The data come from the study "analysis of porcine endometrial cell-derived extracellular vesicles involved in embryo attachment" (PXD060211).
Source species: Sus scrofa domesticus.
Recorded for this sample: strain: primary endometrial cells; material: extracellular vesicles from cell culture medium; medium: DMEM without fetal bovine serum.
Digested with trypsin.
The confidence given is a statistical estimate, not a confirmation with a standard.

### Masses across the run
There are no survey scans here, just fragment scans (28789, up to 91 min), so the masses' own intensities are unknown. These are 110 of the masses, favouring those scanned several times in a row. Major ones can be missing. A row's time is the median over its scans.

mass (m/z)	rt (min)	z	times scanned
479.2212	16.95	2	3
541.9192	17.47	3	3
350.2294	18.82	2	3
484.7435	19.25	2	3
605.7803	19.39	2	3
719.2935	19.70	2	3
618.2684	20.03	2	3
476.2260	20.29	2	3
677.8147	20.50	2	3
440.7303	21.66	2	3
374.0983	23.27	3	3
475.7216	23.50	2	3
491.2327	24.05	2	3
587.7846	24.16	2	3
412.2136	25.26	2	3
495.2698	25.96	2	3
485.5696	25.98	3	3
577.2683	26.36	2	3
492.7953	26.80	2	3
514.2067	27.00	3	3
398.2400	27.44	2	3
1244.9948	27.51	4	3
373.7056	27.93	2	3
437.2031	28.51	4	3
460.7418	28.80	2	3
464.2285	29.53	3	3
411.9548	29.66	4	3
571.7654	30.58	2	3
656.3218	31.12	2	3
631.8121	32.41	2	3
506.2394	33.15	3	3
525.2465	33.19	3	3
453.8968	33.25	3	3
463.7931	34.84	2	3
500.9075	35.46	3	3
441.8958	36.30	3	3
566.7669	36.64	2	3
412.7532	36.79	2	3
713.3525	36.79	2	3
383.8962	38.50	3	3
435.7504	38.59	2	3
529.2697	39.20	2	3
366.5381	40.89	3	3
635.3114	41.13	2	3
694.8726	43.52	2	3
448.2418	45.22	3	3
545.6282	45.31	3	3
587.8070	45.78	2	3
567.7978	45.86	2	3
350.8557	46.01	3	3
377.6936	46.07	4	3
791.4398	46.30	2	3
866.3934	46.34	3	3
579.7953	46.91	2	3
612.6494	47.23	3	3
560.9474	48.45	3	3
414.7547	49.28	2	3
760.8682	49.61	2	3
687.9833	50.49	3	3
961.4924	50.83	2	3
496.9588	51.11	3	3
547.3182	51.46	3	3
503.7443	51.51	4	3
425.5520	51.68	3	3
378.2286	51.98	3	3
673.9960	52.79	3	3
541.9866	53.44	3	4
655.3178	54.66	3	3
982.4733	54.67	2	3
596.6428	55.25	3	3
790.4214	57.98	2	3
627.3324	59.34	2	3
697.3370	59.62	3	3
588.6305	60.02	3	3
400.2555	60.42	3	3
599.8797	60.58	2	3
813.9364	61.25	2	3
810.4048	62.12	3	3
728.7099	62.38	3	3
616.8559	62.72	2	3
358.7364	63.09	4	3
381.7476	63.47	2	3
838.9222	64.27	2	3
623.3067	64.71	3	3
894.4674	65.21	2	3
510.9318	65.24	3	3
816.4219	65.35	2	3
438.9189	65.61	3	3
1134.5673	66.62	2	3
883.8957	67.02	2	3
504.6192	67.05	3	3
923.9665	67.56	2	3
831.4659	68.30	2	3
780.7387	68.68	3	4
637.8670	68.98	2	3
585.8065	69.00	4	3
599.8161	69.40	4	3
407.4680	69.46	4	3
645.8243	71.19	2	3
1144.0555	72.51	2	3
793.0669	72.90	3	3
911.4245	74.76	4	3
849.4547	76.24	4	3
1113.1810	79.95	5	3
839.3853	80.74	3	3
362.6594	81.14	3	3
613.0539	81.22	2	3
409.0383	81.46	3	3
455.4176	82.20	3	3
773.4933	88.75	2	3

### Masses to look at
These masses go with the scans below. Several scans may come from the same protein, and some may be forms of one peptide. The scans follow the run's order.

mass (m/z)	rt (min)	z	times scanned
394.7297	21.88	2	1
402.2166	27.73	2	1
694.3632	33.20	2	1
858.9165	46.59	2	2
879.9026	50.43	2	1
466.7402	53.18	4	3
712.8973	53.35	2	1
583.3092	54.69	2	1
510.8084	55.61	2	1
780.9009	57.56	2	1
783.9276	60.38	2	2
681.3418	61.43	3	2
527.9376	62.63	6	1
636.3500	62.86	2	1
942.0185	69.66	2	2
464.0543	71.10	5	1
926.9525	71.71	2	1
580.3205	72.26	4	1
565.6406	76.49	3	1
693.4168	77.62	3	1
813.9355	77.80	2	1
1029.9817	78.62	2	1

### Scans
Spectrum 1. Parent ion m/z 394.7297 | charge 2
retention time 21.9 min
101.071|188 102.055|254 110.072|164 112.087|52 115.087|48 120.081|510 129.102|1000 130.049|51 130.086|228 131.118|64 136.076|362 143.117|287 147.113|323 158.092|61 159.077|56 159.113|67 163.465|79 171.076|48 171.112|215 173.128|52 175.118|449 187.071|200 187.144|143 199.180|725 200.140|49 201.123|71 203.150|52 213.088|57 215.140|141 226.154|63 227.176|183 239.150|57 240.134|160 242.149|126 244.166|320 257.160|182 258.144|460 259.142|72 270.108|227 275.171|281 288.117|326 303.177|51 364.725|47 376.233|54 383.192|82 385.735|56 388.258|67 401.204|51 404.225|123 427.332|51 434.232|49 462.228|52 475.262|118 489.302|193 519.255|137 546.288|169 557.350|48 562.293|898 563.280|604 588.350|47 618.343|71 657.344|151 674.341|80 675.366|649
Possible peptides:
- LGETLQK: near certain
Source protein: protein-ribulosamine 3-kinase (A0A8D0MWW2)
Fragment matches:
y1	147.11
y2	275.17
y3	388.26
y4	489.30
y5	618.34
y6	675.37
b2	171.11
b4	401.20
y1-H2O	129.10
y1-NH3	130.09
y2-H2O	257.16
y2-NH3	258.14
b4-H2O	383.19
a2	143.12
internal GET-H2O	270.11
internal GET	288.12
Q immonium	101.07
E immonium	102.06

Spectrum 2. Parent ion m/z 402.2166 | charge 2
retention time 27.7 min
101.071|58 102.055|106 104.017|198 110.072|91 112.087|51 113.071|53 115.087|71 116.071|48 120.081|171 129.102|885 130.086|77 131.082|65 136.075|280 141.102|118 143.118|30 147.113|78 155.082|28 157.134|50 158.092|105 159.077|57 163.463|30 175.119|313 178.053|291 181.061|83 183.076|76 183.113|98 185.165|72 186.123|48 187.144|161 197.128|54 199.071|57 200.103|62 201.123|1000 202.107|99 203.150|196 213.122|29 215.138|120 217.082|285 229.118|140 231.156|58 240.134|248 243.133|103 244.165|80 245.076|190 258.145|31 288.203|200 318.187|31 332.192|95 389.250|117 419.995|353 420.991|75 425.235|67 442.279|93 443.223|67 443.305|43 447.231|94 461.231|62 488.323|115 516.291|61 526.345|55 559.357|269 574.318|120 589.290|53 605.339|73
Possible peptides:
- DEAVTLR: near certain
Source protein: Transmembrane protein 132A isoform a (A0A480VYJ6)
Fragment matches:
y1	175.12
y2	288.20
y3	389.25
y4	488.32
y5	559.36
b2	245.08
y1-NH3	158.09
a2	217.08
E immonium	102.06
R-NH3 immonium	112.09

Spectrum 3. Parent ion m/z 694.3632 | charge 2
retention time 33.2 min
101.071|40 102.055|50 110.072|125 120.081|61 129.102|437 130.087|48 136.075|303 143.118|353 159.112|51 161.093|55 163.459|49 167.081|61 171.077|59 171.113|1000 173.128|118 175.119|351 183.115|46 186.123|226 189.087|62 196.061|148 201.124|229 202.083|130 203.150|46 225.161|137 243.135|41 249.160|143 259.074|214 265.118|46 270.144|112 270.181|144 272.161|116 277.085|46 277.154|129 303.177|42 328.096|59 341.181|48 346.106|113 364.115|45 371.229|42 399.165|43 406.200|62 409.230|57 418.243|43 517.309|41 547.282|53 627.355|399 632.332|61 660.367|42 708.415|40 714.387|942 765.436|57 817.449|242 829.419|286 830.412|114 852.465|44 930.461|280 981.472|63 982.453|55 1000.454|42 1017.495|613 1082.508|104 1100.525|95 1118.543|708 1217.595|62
Possible peptides:
- VAVTSTDSPQNLR: near certain
Source protein: N-acetylated-alpha-linked acidic dipeptidase 2 (NAALAD2, A0A8D1G8N6)
Fragment matches:
y1	175.12
y5	627.36
y6	714.39
y7	829.42
y8	930.46
y9	1017.50
y10	1118.54
b2	171.11
b3	270.18
b4	371.23
b11	1100.53
b11-H2O	1082.51
a2	143.12
internal TS-CO	161.09
internal TS-H2O	171.08
internal VT-CO	173.13
internal TS	189.09
internal VT	201.12
internal AVT	272.16
Q immonium	101.07

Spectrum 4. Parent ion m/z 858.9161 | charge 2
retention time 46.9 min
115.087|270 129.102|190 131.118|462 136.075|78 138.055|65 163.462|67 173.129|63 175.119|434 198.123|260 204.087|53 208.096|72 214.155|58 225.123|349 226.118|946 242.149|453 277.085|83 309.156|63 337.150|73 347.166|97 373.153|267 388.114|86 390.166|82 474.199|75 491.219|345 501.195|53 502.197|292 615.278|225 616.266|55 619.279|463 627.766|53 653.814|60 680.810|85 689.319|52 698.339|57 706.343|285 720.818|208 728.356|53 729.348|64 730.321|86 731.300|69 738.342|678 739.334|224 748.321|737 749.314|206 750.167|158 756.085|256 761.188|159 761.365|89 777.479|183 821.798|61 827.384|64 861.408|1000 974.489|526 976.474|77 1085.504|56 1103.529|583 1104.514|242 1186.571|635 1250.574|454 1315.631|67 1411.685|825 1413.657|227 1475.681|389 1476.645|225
Possible peptides:
- IQPQM(+15.99)ELLEQGSGDR: near certain
Source protein: protein-ribulosamine 3-kinase (A0A8D0MWW2)
Fragment matches:
y1	175.12
y3	347.17
y5	491.22
y6	619.28
y7	748.32
y8	861.41
y9	974.49
y10	1103.53
y11	1250.57
y13	1475.68
y13++	738.34
b2	242.15
y5-NH3	474.20
y7-NH3	731.30
y11-CH4SO	1186.57
y12-H2O++	680.81
y13-CH4SO	1411.69
y13-CH4SO++	706.34
b2-NH3	225.12
a2	214.16
internal QP-CO	198.12
internal QP	226.12
internal M(+15.99)E	277.09
internal PQM(+15.99)	373.15
internal M(+15.99)EL	390.17
internal PQM(+15.99)E	502.20
internal PQM(+15.99)EL	615.28

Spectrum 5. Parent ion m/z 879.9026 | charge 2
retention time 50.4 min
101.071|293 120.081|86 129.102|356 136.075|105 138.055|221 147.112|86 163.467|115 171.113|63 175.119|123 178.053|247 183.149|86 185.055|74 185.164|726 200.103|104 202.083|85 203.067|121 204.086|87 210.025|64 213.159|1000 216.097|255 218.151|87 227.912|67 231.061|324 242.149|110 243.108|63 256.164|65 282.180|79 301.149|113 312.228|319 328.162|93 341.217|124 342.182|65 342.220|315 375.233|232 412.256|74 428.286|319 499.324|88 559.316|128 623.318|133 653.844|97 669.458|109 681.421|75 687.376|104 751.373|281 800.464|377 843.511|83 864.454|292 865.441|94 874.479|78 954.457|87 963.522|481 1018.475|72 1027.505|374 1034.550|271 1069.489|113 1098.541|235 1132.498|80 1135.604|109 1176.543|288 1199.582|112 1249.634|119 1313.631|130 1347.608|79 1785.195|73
Possible peptides:
- DDSQNTAYLQM(+15.99)TSLR: near certain
Source protein: IgG heavy chain (IGHG, L8B149)
Fragment matches:
y1	175.12
y3	375.23
y5	623.32
y6	751.37
y7	864.45
y8	1027.51
y9	1098.54
y10	1199.58
y11	1313.63
b2	231.06
y5-CH4SO	559.32
y6-CH4SO	687.38
y7-CH4SO	800.46
y8-CH4SO	963.52
y10-CH4SO	1135.60
a2	203.07
Q immonium	101.07
Y immonium	136.08

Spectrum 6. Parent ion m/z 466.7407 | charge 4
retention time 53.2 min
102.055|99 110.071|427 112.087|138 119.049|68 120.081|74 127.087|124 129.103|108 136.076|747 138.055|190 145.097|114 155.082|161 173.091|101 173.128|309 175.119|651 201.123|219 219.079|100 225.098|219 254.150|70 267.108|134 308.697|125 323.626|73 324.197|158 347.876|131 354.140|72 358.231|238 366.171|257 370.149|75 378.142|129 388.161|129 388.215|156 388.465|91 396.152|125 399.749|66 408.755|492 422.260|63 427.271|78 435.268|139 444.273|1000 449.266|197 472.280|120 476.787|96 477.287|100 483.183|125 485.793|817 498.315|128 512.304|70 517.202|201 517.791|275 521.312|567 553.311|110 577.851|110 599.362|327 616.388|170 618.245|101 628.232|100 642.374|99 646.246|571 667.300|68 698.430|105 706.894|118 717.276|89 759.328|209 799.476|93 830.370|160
Possible peptides:
- YSHEEIAM(+15.99)ATVTALRR: near certain
Source protein: Fructose-bisphosphate aldolase (ALDOA, A0A8D1HN75)
Fragment matches:
y1	175.12
y5	616.39
y5++	308.70
y6++	358.23
y7++	408.76
y8++	444.27
y9++	517.79
y10++	553.31
b3	388.16
b4	517.20
b5	646.25
b5++	323.63
b6	759.33
b7	830.37
y4-NH3	498.32
y5-NH3	599.36
y6-NH3	698.43
y7-NH3	799.48
y7-H2O++	399.75
y8-H2O++	435.27
y9-CH4SO++	485.79
y10-CH4SO++	521.31
b3-H2O	370.15
b5-H2O	628.23
internal AT-CO	145.10
internal AT-H2O	155.08
internal AT	173.09
internal TV-CO	173.13
internal TV	201.12
internal AM(+15.99)	219.08
internal SH	225.10
internal HE	267.11
internal SHE	354.14
internal HEE-H2O	378.14
internal HEE	396.15
internal SHEE	483.18
E immonium	102.06
H immonium	110.07
R-NH3 immonium	112.09
Y immonium	136.08

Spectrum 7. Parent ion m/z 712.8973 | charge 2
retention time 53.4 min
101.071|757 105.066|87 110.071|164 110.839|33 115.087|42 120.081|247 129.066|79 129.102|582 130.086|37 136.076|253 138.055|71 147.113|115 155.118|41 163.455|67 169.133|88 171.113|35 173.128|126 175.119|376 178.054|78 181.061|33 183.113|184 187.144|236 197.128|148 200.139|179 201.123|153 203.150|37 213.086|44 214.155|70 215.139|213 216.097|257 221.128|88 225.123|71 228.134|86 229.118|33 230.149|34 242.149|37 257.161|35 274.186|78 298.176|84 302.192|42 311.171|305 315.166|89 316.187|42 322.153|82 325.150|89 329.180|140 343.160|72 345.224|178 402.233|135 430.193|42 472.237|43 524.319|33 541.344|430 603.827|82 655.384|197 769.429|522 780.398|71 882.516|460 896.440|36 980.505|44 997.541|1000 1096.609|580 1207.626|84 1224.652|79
Possible peptides:
- LSQVDLNNPVAVR: near certain
Source protein: N-acetylated-alpha-linked acidic dipeptidase 2 (NAALAD2, A0A8D1G8N6)
Fragment matches:
y1	175.12
y2	274.19
y3	345.22
y5	541.34
y6	655.38
y7	769.43
y8	882.52
y9	997.54
y10	1096.61
b2	201.12
b3	329.18
y2-NH3	257.16
y5-NH3	524.32
y9-NH3	980.51
y11-H2O++	603.83
b2-H2O	183.11
b3-H2O	311.17
a2	173.13
internal PV-CO	169.13
internal VA	171.11
internal PV	197.13
internal QV-CO	200.14
internal SQ	216.10
internal QV	228.13
internal DL	229.12
internal SQV	315.17
internal QVD	343.16
internal SQVD	430.19
Q immonium	101.07

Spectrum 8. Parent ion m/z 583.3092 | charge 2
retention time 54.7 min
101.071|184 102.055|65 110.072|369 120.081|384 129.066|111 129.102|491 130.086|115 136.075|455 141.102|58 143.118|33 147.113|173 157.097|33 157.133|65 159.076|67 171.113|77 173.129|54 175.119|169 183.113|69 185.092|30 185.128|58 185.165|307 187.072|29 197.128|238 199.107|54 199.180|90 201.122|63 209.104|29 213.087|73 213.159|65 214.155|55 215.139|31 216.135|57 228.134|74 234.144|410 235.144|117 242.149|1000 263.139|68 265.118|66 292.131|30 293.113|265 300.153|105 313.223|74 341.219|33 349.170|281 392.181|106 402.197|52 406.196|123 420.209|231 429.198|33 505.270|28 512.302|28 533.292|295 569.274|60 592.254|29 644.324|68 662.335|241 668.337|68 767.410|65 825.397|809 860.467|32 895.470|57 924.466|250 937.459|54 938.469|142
Possible peptides:
- GALVYELADSK: near certain
Source protein: N-acetylated-alpha-linked acidic dipeptidase 2 (NAALAD2, A0A8D1G8N6)
Fragment matches:
y1	147.11
y2	234.14
y3	349.17
y4	420.21
y5	533.29
y6	662.34
y7	825.40
y8	924.47
b2	129.07
b3	242.15
b4	341.22
y1-H2O	129.10
y1-NH3	130.09
y2-H2O	216.14
y4-H2O	402.20
y6-H2O	644.32
a2	101.07
a3	214.16
a4	313.22
internal AL-CO	157.13
internal AD-CO	159.08
internal AL	185.13
internal LV-CO	185.17
internal AD	187.07
internal LV	213.16
internal VY-CO	235.14
internal VY	263.14
internal YE-CO	265.12
internal YE	293.11
internal LAD	300.15
internal VYE	392.18
internal YEL	406.20
internal ELAD	429.20
E immonium	102.06
Y immonium	136.08

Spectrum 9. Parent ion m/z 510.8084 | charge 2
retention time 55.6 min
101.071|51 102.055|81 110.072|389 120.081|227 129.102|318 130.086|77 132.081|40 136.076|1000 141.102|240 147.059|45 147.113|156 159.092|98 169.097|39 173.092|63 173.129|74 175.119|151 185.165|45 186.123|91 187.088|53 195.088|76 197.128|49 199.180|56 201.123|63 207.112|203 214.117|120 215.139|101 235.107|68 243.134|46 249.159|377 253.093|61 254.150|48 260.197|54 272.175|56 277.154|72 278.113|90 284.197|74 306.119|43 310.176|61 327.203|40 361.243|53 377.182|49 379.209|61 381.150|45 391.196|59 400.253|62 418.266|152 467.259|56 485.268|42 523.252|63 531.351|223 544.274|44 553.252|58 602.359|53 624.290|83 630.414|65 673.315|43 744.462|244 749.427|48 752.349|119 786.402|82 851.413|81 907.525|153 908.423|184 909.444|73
Possible peptides:
- IYNVIGTIK: near certain
Source protein: N-acetylated-alpha-linked acidic dipeptidase 2 (NAALAD2, A0A8D1G8N6)
Fragment matches:
y1	147.11
y2	260.20
y3	361.24
y4	418.27
y5	531.35
y6	630.41
y7	744.46
y8	907.53
b2	277.15
b3	391.20
y1-H2O	129.10
y1-NH3	130.09
y4-H2O	400.25
y4-NH3++	201.12
a2	249.16
internal NVI	327.20
internal YNV	377.18
Y immonium	136.08

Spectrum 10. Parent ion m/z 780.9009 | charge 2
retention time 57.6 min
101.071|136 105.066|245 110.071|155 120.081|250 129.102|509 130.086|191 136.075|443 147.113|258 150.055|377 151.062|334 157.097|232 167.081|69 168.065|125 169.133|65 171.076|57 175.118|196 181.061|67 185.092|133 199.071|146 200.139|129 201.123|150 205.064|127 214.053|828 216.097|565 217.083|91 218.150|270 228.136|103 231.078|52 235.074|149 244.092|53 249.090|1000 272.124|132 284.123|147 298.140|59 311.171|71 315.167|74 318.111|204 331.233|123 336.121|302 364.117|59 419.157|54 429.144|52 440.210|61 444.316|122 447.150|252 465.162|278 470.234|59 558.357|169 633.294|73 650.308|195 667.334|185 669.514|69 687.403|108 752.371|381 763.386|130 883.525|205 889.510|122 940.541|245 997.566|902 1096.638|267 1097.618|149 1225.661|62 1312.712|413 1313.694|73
Possible peptides:
- TM(+15.99)SEVGGPVENLIAK: near certain
Source protein: Cathepsin D (A0A480M5F4)
Fragment matches:
y1	147.11
y2	218.15
y3	331.23
y4	444.32
y5	558.36
y6	687.40
y8	883.53
y9	940.54
y10	997.57
y11	1096.64
y12	1225.66
y13	1312.71
b2	249.09
b3	336.12
b4	465.16
y1-H2O	129.10
y1-NH3	130.09
y2-H2O	200.14
y2-NH3	201.12
b2-CH4SO	185.09
b2-H2O	231.08
b3-CH4SO	272.12
b3-H2O	318.11
b4-H2O	447.15
internal VG	157.10
internal SE-H2O	199.07
internal EN-CO	216.10
internal SE	217.08
internal NL	228.14
internal M(+15.99)S	235.07
internal EN	244.09
internal VGGP	311.17
internal M(+15.99)SE	364.12
internal PVEN	440.21

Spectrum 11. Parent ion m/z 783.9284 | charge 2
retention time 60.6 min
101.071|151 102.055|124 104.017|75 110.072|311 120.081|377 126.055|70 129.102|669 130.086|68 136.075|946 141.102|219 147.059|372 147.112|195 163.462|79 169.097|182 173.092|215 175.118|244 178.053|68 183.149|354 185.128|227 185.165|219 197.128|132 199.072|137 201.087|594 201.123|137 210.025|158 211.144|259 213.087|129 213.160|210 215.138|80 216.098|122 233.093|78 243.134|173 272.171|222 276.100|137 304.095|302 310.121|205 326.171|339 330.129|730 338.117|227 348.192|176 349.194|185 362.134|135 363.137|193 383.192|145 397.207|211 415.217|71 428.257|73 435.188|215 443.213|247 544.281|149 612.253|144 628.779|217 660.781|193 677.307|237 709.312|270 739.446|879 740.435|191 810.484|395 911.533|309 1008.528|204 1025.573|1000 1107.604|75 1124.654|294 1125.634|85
Possible peptides:
- AEELVNTAPLTGVPR: near certain
Source protein: Transmembrane protein 132A isoform a (A0A480VYJ6)
Fragment matches:
y1	175.12
y2	272.17
y4	428.26
y7	739.45
y8	810.48
y9	911.53
y10	1025.57
b2	201.09
b3	330.13
b4	443.21
y11-NH3	1107.60
a2	173.09
a4	415.22
E immonium	102.06

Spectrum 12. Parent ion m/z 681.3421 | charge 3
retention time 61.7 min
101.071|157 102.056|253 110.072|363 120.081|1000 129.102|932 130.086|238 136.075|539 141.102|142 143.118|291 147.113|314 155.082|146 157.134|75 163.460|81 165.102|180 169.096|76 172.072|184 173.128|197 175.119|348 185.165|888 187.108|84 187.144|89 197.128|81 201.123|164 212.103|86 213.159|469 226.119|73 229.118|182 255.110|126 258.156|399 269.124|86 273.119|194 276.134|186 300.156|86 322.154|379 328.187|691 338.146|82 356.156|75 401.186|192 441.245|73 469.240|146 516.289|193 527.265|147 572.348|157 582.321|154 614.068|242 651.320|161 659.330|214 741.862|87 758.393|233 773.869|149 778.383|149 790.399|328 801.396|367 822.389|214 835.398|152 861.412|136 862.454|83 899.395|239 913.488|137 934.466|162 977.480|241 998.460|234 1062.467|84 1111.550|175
Possible peptides:
- VLDAPGGGSLLVM(+15.99)EHLDM(+15.99)R: toss-up
Source protein: protein-ribulosamine 3-kinase (A0A8D0MWW2), if the peptide is right
Fragment matches:
y1	175.12
y2	322.15
y8	1062.47
y14++	773.87
y15++	822.39
b2	213.16
b3	328.19
y2-CH4SO	258.16
y9-CH4SO	1111.55
y15-CH4SO++	790.40
a2	185.17
internal GGG	172.07
internal PGG	212.10
internal APG	226.12
internal PGGG	269.12
internal LDA	300.16
internal PGGGS	356.16
internal PGGGSL	469.24
E immonium	102.06
H immonium	110.07

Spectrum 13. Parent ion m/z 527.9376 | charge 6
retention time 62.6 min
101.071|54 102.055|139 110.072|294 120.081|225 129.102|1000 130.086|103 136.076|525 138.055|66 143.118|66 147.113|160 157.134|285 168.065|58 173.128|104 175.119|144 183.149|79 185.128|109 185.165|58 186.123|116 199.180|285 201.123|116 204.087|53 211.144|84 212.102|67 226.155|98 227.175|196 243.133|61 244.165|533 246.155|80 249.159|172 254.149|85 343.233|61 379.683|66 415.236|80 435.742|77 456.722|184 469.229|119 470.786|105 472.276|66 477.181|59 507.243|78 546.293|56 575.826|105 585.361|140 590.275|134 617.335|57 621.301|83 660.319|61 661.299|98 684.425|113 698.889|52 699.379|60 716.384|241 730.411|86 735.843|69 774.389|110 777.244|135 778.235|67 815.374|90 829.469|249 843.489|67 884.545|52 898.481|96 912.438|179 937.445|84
Possible peptides:
- ALSDHHIYLEGTLLKPNM[+15.9949]VTPGHAC[+71.0371]TQK selected as M+1: very likely
Source protein: Fructose-bisphosphate aldolase (ALDOA, A0A8D1HN75)
Fragment matches:
y1	147.11
y5	621.30
y6++	379.68
y7	815.37
y8	912.44
y8++	456.72
y9++	507.24
y13++	735.84
b2	185.13
b6	661.30
b7	774.39
b8	937.45
b8++	469.23
y1-H2O	129.10
y1-NH3	130.09
b3-H2O	254.15
b12-H2O++	660.32
a2	157.13
a3	244.17
internal SDHH	477.18
Q immonium	101.07
E immonium	102.06
H immonium	110.07
Y immonium	136.08

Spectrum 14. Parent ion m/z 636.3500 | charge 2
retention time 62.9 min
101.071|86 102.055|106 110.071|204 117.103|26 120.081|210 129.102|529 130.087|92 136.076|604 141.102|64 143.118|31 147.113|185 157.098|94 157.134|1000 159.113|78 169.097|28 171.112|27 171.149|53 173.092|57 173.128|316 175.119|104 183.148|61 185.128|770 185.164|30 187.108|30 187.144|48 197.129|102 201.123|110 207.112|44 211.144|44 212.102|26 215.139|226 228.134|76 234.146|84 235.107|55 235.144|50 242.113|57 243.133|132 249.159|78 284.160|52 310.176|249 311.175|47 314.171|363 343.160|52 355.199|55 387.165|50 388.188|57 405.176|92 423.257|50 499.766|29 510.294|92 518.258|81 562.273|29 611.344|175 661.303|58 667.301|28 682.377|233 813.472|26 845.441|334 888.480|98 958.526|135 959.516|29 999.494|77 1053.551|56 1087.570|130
Possible peptides:
- ALEIYATSIYK: near certain
Source protein: N-acetylated-alpha-linked acidic dipeptidase 2 (NAALAD2, A0A8D1G8N6)
Fragment matches:
y1	147.11
y2	310.18
y3	423.26
y4	510.29
y5	611.34
y6	682.38
y7	845.44
y8	958.53
y9	1087.57
b2	185.13
b3	314.17
y1-H2O	129.10
y1-NH3	130.09
a2	157.13
internal AT	173.09
internal SI-CO	173.13
internal SI	201.12
internal YA-CO	207.11
internal LE-CO	215.14
internal YA	235.11
internal LE	243.13
E immonium	102.06
Y immonium	136.08

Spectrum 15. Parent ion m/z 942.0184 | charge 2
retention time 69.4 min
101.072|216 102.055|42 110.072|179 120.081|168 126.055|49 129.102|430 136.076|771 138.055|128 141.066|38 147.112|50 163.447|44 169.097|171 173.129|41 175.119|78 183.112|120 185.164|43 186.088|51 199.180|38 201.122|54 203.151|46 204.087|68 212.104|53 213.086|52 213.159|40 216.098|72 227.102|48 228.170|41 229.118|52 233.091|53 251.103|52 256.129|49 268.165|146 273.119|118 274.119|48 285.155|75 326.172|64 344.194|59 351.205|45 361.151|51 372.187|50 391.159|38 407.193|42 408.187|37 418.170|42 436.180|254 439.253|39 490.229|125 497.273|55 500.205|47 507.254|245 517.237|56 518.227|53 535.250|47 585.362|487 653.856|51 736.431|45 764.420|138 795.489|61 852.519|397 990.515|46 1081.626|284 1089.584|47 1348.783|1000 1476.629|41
Possible peptides:
- YSQGVPAVTQGPIPEVLK: very likely
Source protein: Cathepsin D (A0A480M5F4)
Fragment matches:
y1	147.11
y5	585.36
y7	795.49
y8	852.52
y10	1081.63
y13	1348.78
b2	251.10
b4	436.18
b5	535.25
y1-H2O	129.10
b2-H2O	233.09
b3-H2O	361.15
b4-H2O	418.17
b5-H2O	517.24
b5-NH3	518.23
a4	408.19
a5	507.25
internal PA	169.10
internal VT-CO	173.13
internal VT-H2O	183.11
internal VL-CO	185.16
internal QG	186.09
internal VT	201.12
internal VL	213.16
internal SQ	216.10
internal PE	227.10
internal EV	229.12
internal VPA	268.17
internal SQG	273.12
internal QGV	285.16
internal PEV	326.17
internal SQGV	372.19
internal IPEV	439.25
internal PAVTQ	497.27
Q immonium	101.07
E immonium	102.06
Y immonium	136.08

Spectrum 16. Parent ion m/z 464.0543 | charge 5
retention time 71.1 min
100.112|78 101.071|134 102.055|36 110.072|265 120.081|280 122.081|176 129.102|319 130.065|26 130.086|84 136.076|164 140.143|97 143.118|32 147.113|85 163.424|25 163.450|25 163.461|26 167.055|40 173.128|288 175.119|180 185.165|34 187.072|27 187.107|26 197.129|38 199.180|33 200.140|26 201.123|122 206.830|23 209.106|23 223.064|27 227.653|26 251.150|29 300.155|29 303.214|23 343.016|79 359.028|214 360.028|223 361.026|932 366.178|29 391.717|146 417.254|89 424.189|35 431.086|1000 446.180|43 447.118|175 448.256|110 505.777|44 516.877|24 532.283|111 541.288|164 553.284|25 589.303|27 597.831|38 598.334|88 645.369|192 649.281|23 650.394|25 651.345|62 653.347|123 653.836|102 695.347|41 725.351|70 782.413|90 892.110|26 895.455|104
Possible peptides:
- SLGSHAATLGVQLADLHLDNKR: near certain
Source protein: protein-ribulosamine 3-kinase (A0A8D0MWW2)
Fragment matches:
y1	175.12
y2	303.21
y3	417.25
y4	532.28
y5	645.37
y6	782.41
y6++	391.72
y7++	448.26
y8++	505.78
y9++	541.29
y10++	597.83
b2	201.12
b8	725.35
b10	895.46
y11-NH3++	653.35
b12-NH3++	553.28
a2	173.13
internal LAD	300.16
internal DLH	366.18
Q immonium	101.07
H immonium	110.07

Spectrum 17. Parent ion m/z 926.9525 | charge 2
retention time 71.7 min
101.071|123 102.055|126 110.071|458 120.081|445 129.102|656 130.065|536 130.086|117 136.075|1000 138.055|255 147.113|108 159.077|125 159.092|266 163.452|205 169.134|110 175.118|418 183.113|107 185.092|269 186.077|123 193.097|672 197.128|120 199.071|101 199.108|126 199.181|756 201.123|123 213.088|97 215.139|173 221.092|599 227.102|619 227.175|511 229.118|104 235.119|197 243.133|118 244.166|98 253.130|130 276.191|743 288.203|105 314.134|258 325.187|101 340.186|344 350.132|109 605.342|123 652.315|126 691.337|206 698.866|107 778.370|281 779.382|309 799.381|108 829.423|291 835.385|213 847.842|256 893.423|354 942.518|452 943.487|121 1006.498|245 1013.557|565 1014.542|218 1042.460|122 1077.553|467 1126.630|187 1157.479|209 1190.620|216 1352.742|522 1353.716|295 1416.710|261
Possible peptides:
- GYESPEIALNC[+71.0371]GIM[+15.9949]LR: very likely
Source protein: Calcium binding protein 39 (CAB39, A0A4X1TIX1)
Fragment matches:
y1	175.12
y2	288.20
y5	605.34
y6	779.38
y7	893.42
y8	1006.50
y9	1077.55
y10	1190.62
y12	1416.71
b2	221.09
b3	350.13
y7-CH4SO	829.42
y10-CH4SO	1126.63
a2	193.10
internal ESP	314.13
internal PEI	340.19
E immonium	102.06
Y immonium	136.08

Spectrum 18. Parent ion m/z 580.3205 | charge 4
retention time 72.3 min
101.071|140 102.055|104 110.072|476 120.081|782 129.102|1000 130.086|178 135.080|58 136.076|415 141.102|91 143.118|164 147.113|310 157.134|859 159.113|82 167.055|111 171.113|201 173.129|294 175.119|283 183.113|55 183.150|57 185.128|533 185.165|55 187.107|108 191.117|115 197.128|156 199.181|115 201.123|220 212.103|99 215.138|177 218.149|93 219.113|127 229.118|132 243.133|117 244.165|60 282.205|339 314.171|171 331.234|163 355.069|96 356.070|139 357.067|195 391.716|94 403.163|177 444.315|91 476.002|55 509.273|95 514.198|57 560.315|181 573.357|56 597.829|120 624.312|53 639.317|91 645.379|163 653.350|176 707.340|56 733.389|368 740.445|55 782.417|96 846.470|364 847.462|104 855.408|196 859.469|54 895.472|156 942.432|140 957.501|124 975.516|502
Possible peptides:
- SLGSHAATLGVQLADLHLDNKR selected as M+2: likely
Source protein: protein-ribulosamine 3-kinase (A0A8D0MWW2), if the peptide is right
Fragment matches:
y1	175.12
y5	645.38
y6	782.42
y6++	391.72
y10++	597.83
b2	201.12
b7	624.31
b10	895.47
y11-NH3++	653.35
b2-H2O	183.11
b8-H2O	707.34
a2	173.13
Q immonium	101.07
H immonium	110.07

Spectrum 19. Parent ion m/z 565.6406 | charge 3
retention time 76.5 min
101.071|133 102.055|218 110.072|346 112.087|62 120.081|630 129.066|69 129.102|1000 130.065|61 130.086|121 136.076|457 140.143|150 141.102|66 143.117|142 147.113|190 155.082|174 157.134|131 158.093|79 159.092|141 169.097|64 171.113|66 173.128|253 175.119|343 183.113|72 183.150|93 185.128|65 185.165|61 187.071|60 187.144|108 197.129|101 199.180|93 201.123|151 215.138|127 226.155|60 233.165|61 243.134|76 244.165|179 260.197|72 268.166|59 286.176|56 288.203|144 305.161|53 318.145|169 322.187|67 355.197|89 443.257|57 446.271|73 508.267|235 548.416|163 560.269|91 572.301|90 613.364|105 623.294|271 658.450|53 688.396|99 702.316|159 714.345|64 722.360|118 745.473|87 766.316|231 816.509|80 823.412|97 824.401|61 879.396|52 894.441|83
Possible peptides:
- RM(+15.99)FEGELASLTAILK: very likely
- LKPGYLEATVDWFR: long shot
The fragments do not clearly separate these candidates.
Source protein: protein-ribulosamine 3-kinase (A0A8D0MWW2)
Fragment matches under the best match:
y1	147.11
y2	260.20
y3++	187.14
y6	658.45
y7	745.47
y8	816.51
b6	766.32
b7	879.40
y1-H2O	129.10
y1-NH3	130.09
b6-CH4SO	702.32
E immonium	102.06
R-NH3 immonium	112.09
F immonium	120.08

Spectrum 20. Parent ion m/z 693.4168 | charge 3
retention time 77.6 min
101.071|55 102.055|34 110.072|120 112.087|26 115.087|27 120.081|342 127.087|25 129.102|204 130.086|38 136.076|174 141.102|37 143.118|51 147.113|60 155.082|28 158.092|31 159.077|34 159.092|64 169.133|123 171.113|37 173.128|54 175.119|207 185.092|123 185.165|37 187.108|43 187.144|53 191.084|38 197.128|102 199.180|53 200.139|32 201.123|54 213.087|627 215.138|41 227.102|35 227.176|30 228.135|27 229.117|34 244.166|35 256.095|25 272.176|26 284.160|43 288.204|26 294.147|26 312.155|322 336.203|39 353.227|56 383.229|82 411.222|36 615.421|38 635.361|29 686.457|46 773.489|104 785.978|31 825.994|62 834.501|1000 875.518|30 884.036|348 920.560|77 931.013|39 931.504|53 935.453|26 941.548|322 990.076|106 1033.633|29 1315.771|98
Possible peptides:
- VPDVPVRPGQLFSATLLLR: very likely
Source protein: Transmembrane protein 132A isoform a (A0A480VYJ6)
Fragment matches:
y1	175.12
y2	288.20
y5	615.42
y6	686.46
y7	773.49
y8	920.56
y9	1033.63
y12	1315.77
y14++	785.98
y15++	834.50
y16++	884.04
y17++	941.55
y18++	990.08
b2	197.13
b3	312.16
b4	411.22
y1-NH3	158.09
y15-NH3++	825.99
y16-NH3++	875.52
b3-H2O	294.15
a2	169.13
a3	284.16
a4	383.23
internal PG-CO	127.09
internal PG	155.08
internal SA	159.08
internal PD-CO	185.09
internal TL-CO	187.14
internal LL-CO	199.18
internal PD	213.09
internal TL	215.14
internal LL	227.18
internal PVR	353.23
internal PVRPGQ	635.36
Q immonium	101.07
R-NH3 immonium	112.09
F immonium	120.08

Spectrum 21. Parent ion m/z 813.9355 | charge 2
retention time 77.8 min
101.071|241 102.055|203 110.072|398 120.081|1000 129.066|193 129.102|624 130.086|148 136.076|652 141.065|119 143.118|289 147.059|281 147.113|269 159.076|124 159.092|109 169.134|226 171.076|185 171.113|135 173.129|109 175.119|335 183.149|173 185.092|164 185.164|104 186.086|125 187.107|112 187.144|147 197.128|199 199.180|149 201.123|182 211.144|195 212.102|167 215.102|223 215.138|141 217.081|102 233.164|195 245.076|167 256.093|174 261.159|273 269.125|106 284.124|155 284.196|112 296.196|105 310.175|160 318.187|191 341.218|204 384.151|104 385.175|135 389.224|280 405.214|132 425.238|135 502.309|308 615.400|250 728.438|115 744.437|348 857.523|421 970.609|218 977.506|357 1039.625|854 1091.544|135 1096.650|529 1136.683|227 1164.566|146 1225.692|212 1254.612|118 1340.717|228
Possible peptides:
- VDC[+71.0371]TPLLYQLVYK selected as M+1: toss-up
Source protein: N-acetylated-alpha-linked acidic dipeptidase 2 (NAALAD2, A0A8D1G8N6), if the peptide is right
Fragment matches:
y1	147.11
y2	310.18
y8	1039.63
y9	1136.68
b2	215.10
y1-H2O	129.10
y1-NH3	130.09
a2	187.11
Q immonium	101.07
Y immonium	136.08

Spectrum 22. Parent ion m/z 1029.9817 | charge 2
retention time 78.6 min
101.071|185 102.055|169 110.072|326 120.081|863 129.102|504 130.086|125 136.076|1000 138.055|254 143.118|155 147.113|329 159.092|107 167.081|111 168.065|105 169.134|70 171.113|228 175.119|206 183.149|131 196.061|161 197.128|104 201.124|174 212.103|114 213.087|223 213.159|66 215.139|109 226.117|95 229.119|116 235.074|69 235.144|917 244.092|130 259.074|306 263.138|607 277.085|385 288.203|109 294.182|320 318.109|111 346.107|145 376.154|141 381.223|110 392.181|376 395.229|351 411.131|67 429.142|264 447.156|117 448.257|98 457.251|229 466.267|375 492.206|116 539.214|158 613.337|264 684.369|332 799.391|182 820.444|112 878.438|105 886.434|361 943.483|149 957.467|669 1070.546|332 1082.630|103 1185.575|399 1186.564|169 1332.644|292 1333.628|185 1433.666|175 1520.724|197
Possible peptides:
- YVEM(+15.99)STFDIASDAFATFK: very likely
Source protein: Calcium binding protein 39 (CAB39, A0A4X1TIX1)
Fragment matches:
y1	147.11
y2	294.18
y3	395.23
y4	466.27
y5	613.34
y6	684.37
y7	799.39
y8	886.43
y9	957.47
y10	1070.55
y11	1185.58
y12	1332.64
y14	1520.72
b2	263.14
b3	392.18
b4	539.21
y1-H2O	129.10
y1-NH3	130.09
y4-H2O	448.26
a2	235.14
internal VE-CO	201.12
internal VE	229.12
internal M(+15.99)S	235.07
internal EM(+15.99)-H2O	259.07
internal EM(+15.99)	277.09
internal VEM(+15.99)	376.15
E immonium	102.06
F immonium	120.08
Y immonium	136.08

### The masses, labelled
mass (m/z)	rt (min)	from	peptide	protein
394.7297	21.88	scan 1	LGETLQK	protein-ribulosamine 3-kinase (A0A8D0MWW2)
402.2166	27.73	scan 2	DEAVTLR	Transmembrane protein 132A isoform a (A0A480VYJ6)
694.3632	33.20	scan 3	VAVTSTDSPQNLR	NAALAD2
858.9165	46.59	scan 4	IQPQM(+15.99)ELLEQGSGDR	protein-ribulosamine 3-kinase (A0A8D0MWW2)
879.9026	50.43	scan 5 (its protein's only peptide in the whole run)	DDSQNTAYLQM(+15.99)TSLR	IGHG (rests on one peptide)
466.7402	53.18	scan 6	YSHEEIAM(+15.99)ATVTALRR	ALDOA
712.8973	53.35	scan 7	LSQVDLNNPVAVR	NAALAD2
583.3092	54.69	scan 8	GALVYELADSK	NAALAD2
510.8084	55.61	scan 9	IYNVIGTIK	NAALAD2
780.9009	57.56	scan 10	TM(+15.99)SEVGGPVENLIAK	Cathepsin D (A0A480M5F4)
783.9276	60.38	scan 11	AEELVNTAPLTGVPR	Transmembrane protein 132A isoform a (A0A480VYJ6)
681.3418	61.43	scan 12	VLDAPGGGSLLVM(+15.99)EHLDM(+15.99)R (only a guess)	protein-ribulosamine 3-kinase (A0A8D0MWW2), if the peptide is right
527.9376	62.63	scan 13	ALSDHHIYLEGTLLKPNM[+15.9949]VTPGHAC[+71.0371]TQK selected as M+1	ALDOA
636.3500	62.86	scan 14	ALEIYATSIYK	NAALAD2
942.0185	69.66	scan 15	YSQGVPAVTQGPIPEVLK	Cathepsin D (A0A480M5F4)
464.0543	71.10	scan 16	SLGSHAATLGVQLADLHLDNKR	protein-ribulosamine 3-kinase (A0A8D0MWW2)
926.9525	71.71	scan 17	GYESPEIALNC[+71.0371]GIM[+15.9949]LR	CAB39
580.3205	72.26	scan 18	SLGSHAATLGVQLADLHLDNKR selected as M+2 (uncertain)	protein-ribulosamine 3-kinase (A0A8D0MWW2), if the peptide is right
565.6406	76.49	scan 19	RM(+15.99)FEGELASLTAILK	protein-ribulosamine 3-kinase (A0A8D0MWW2)
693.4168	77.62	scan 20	VPDVPVRPGQLFSATLLLR	Transmembrane protein 132A isoform a (A0A480VYJ6)
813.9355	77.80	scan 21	VDC[+71.0371]TPLLYQLVYK selected as M+1 (only a guess)	NAALAD2, if the peptide is right
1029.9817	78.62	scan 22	YVEM(+15.99)STFDIASDAFATFK	CAB39

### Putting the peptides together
- Scans 1, 4, 16 and 19: 4 peptides of protein-ribulosamine 3-kinase (A0A8D0MWW2). These scans cover residues 123-137, 168-196 and 246-260 of its 382 residues. Scans 12 and 18 may belong here too.
- Scans 2, 11 and 20: 3 peptides of Transmembrane protein 132A isoform a (A0A480VYJ6). These scans cover residues 253-278 and 406-420 of its 1024 residues.
- Scans 3, 7, 8, 9 and 14: 5 peptides of N-acetylated-alpha-linked acidic dipeptidase 2 (NAALAD2, A0A8D1G8N6). These scans cover residues 36-48, 345-353, 571-581, 593-603 and 640-652 of its 741 residues. Scan 21 may belong here too.
- Scans 6 and 13: 2 peptides of Fructose-bisphosphate aldolase (ALDOA, A0A8D1HN75). These scans cover residues 388-431 of its 536 residues.
- Scans 10 and 15: 2 peptides of Cathepsin D (A0A480M5F4). These scans cover residues 97-111 and 117-134 of its 472 residues.
- Scans 17 and 22: 2 peptides of Calcium binding protein 39 (CAB39, A0A4X1TIX1). These scans cover residues 179-194 and 218-235 of its 387 residues.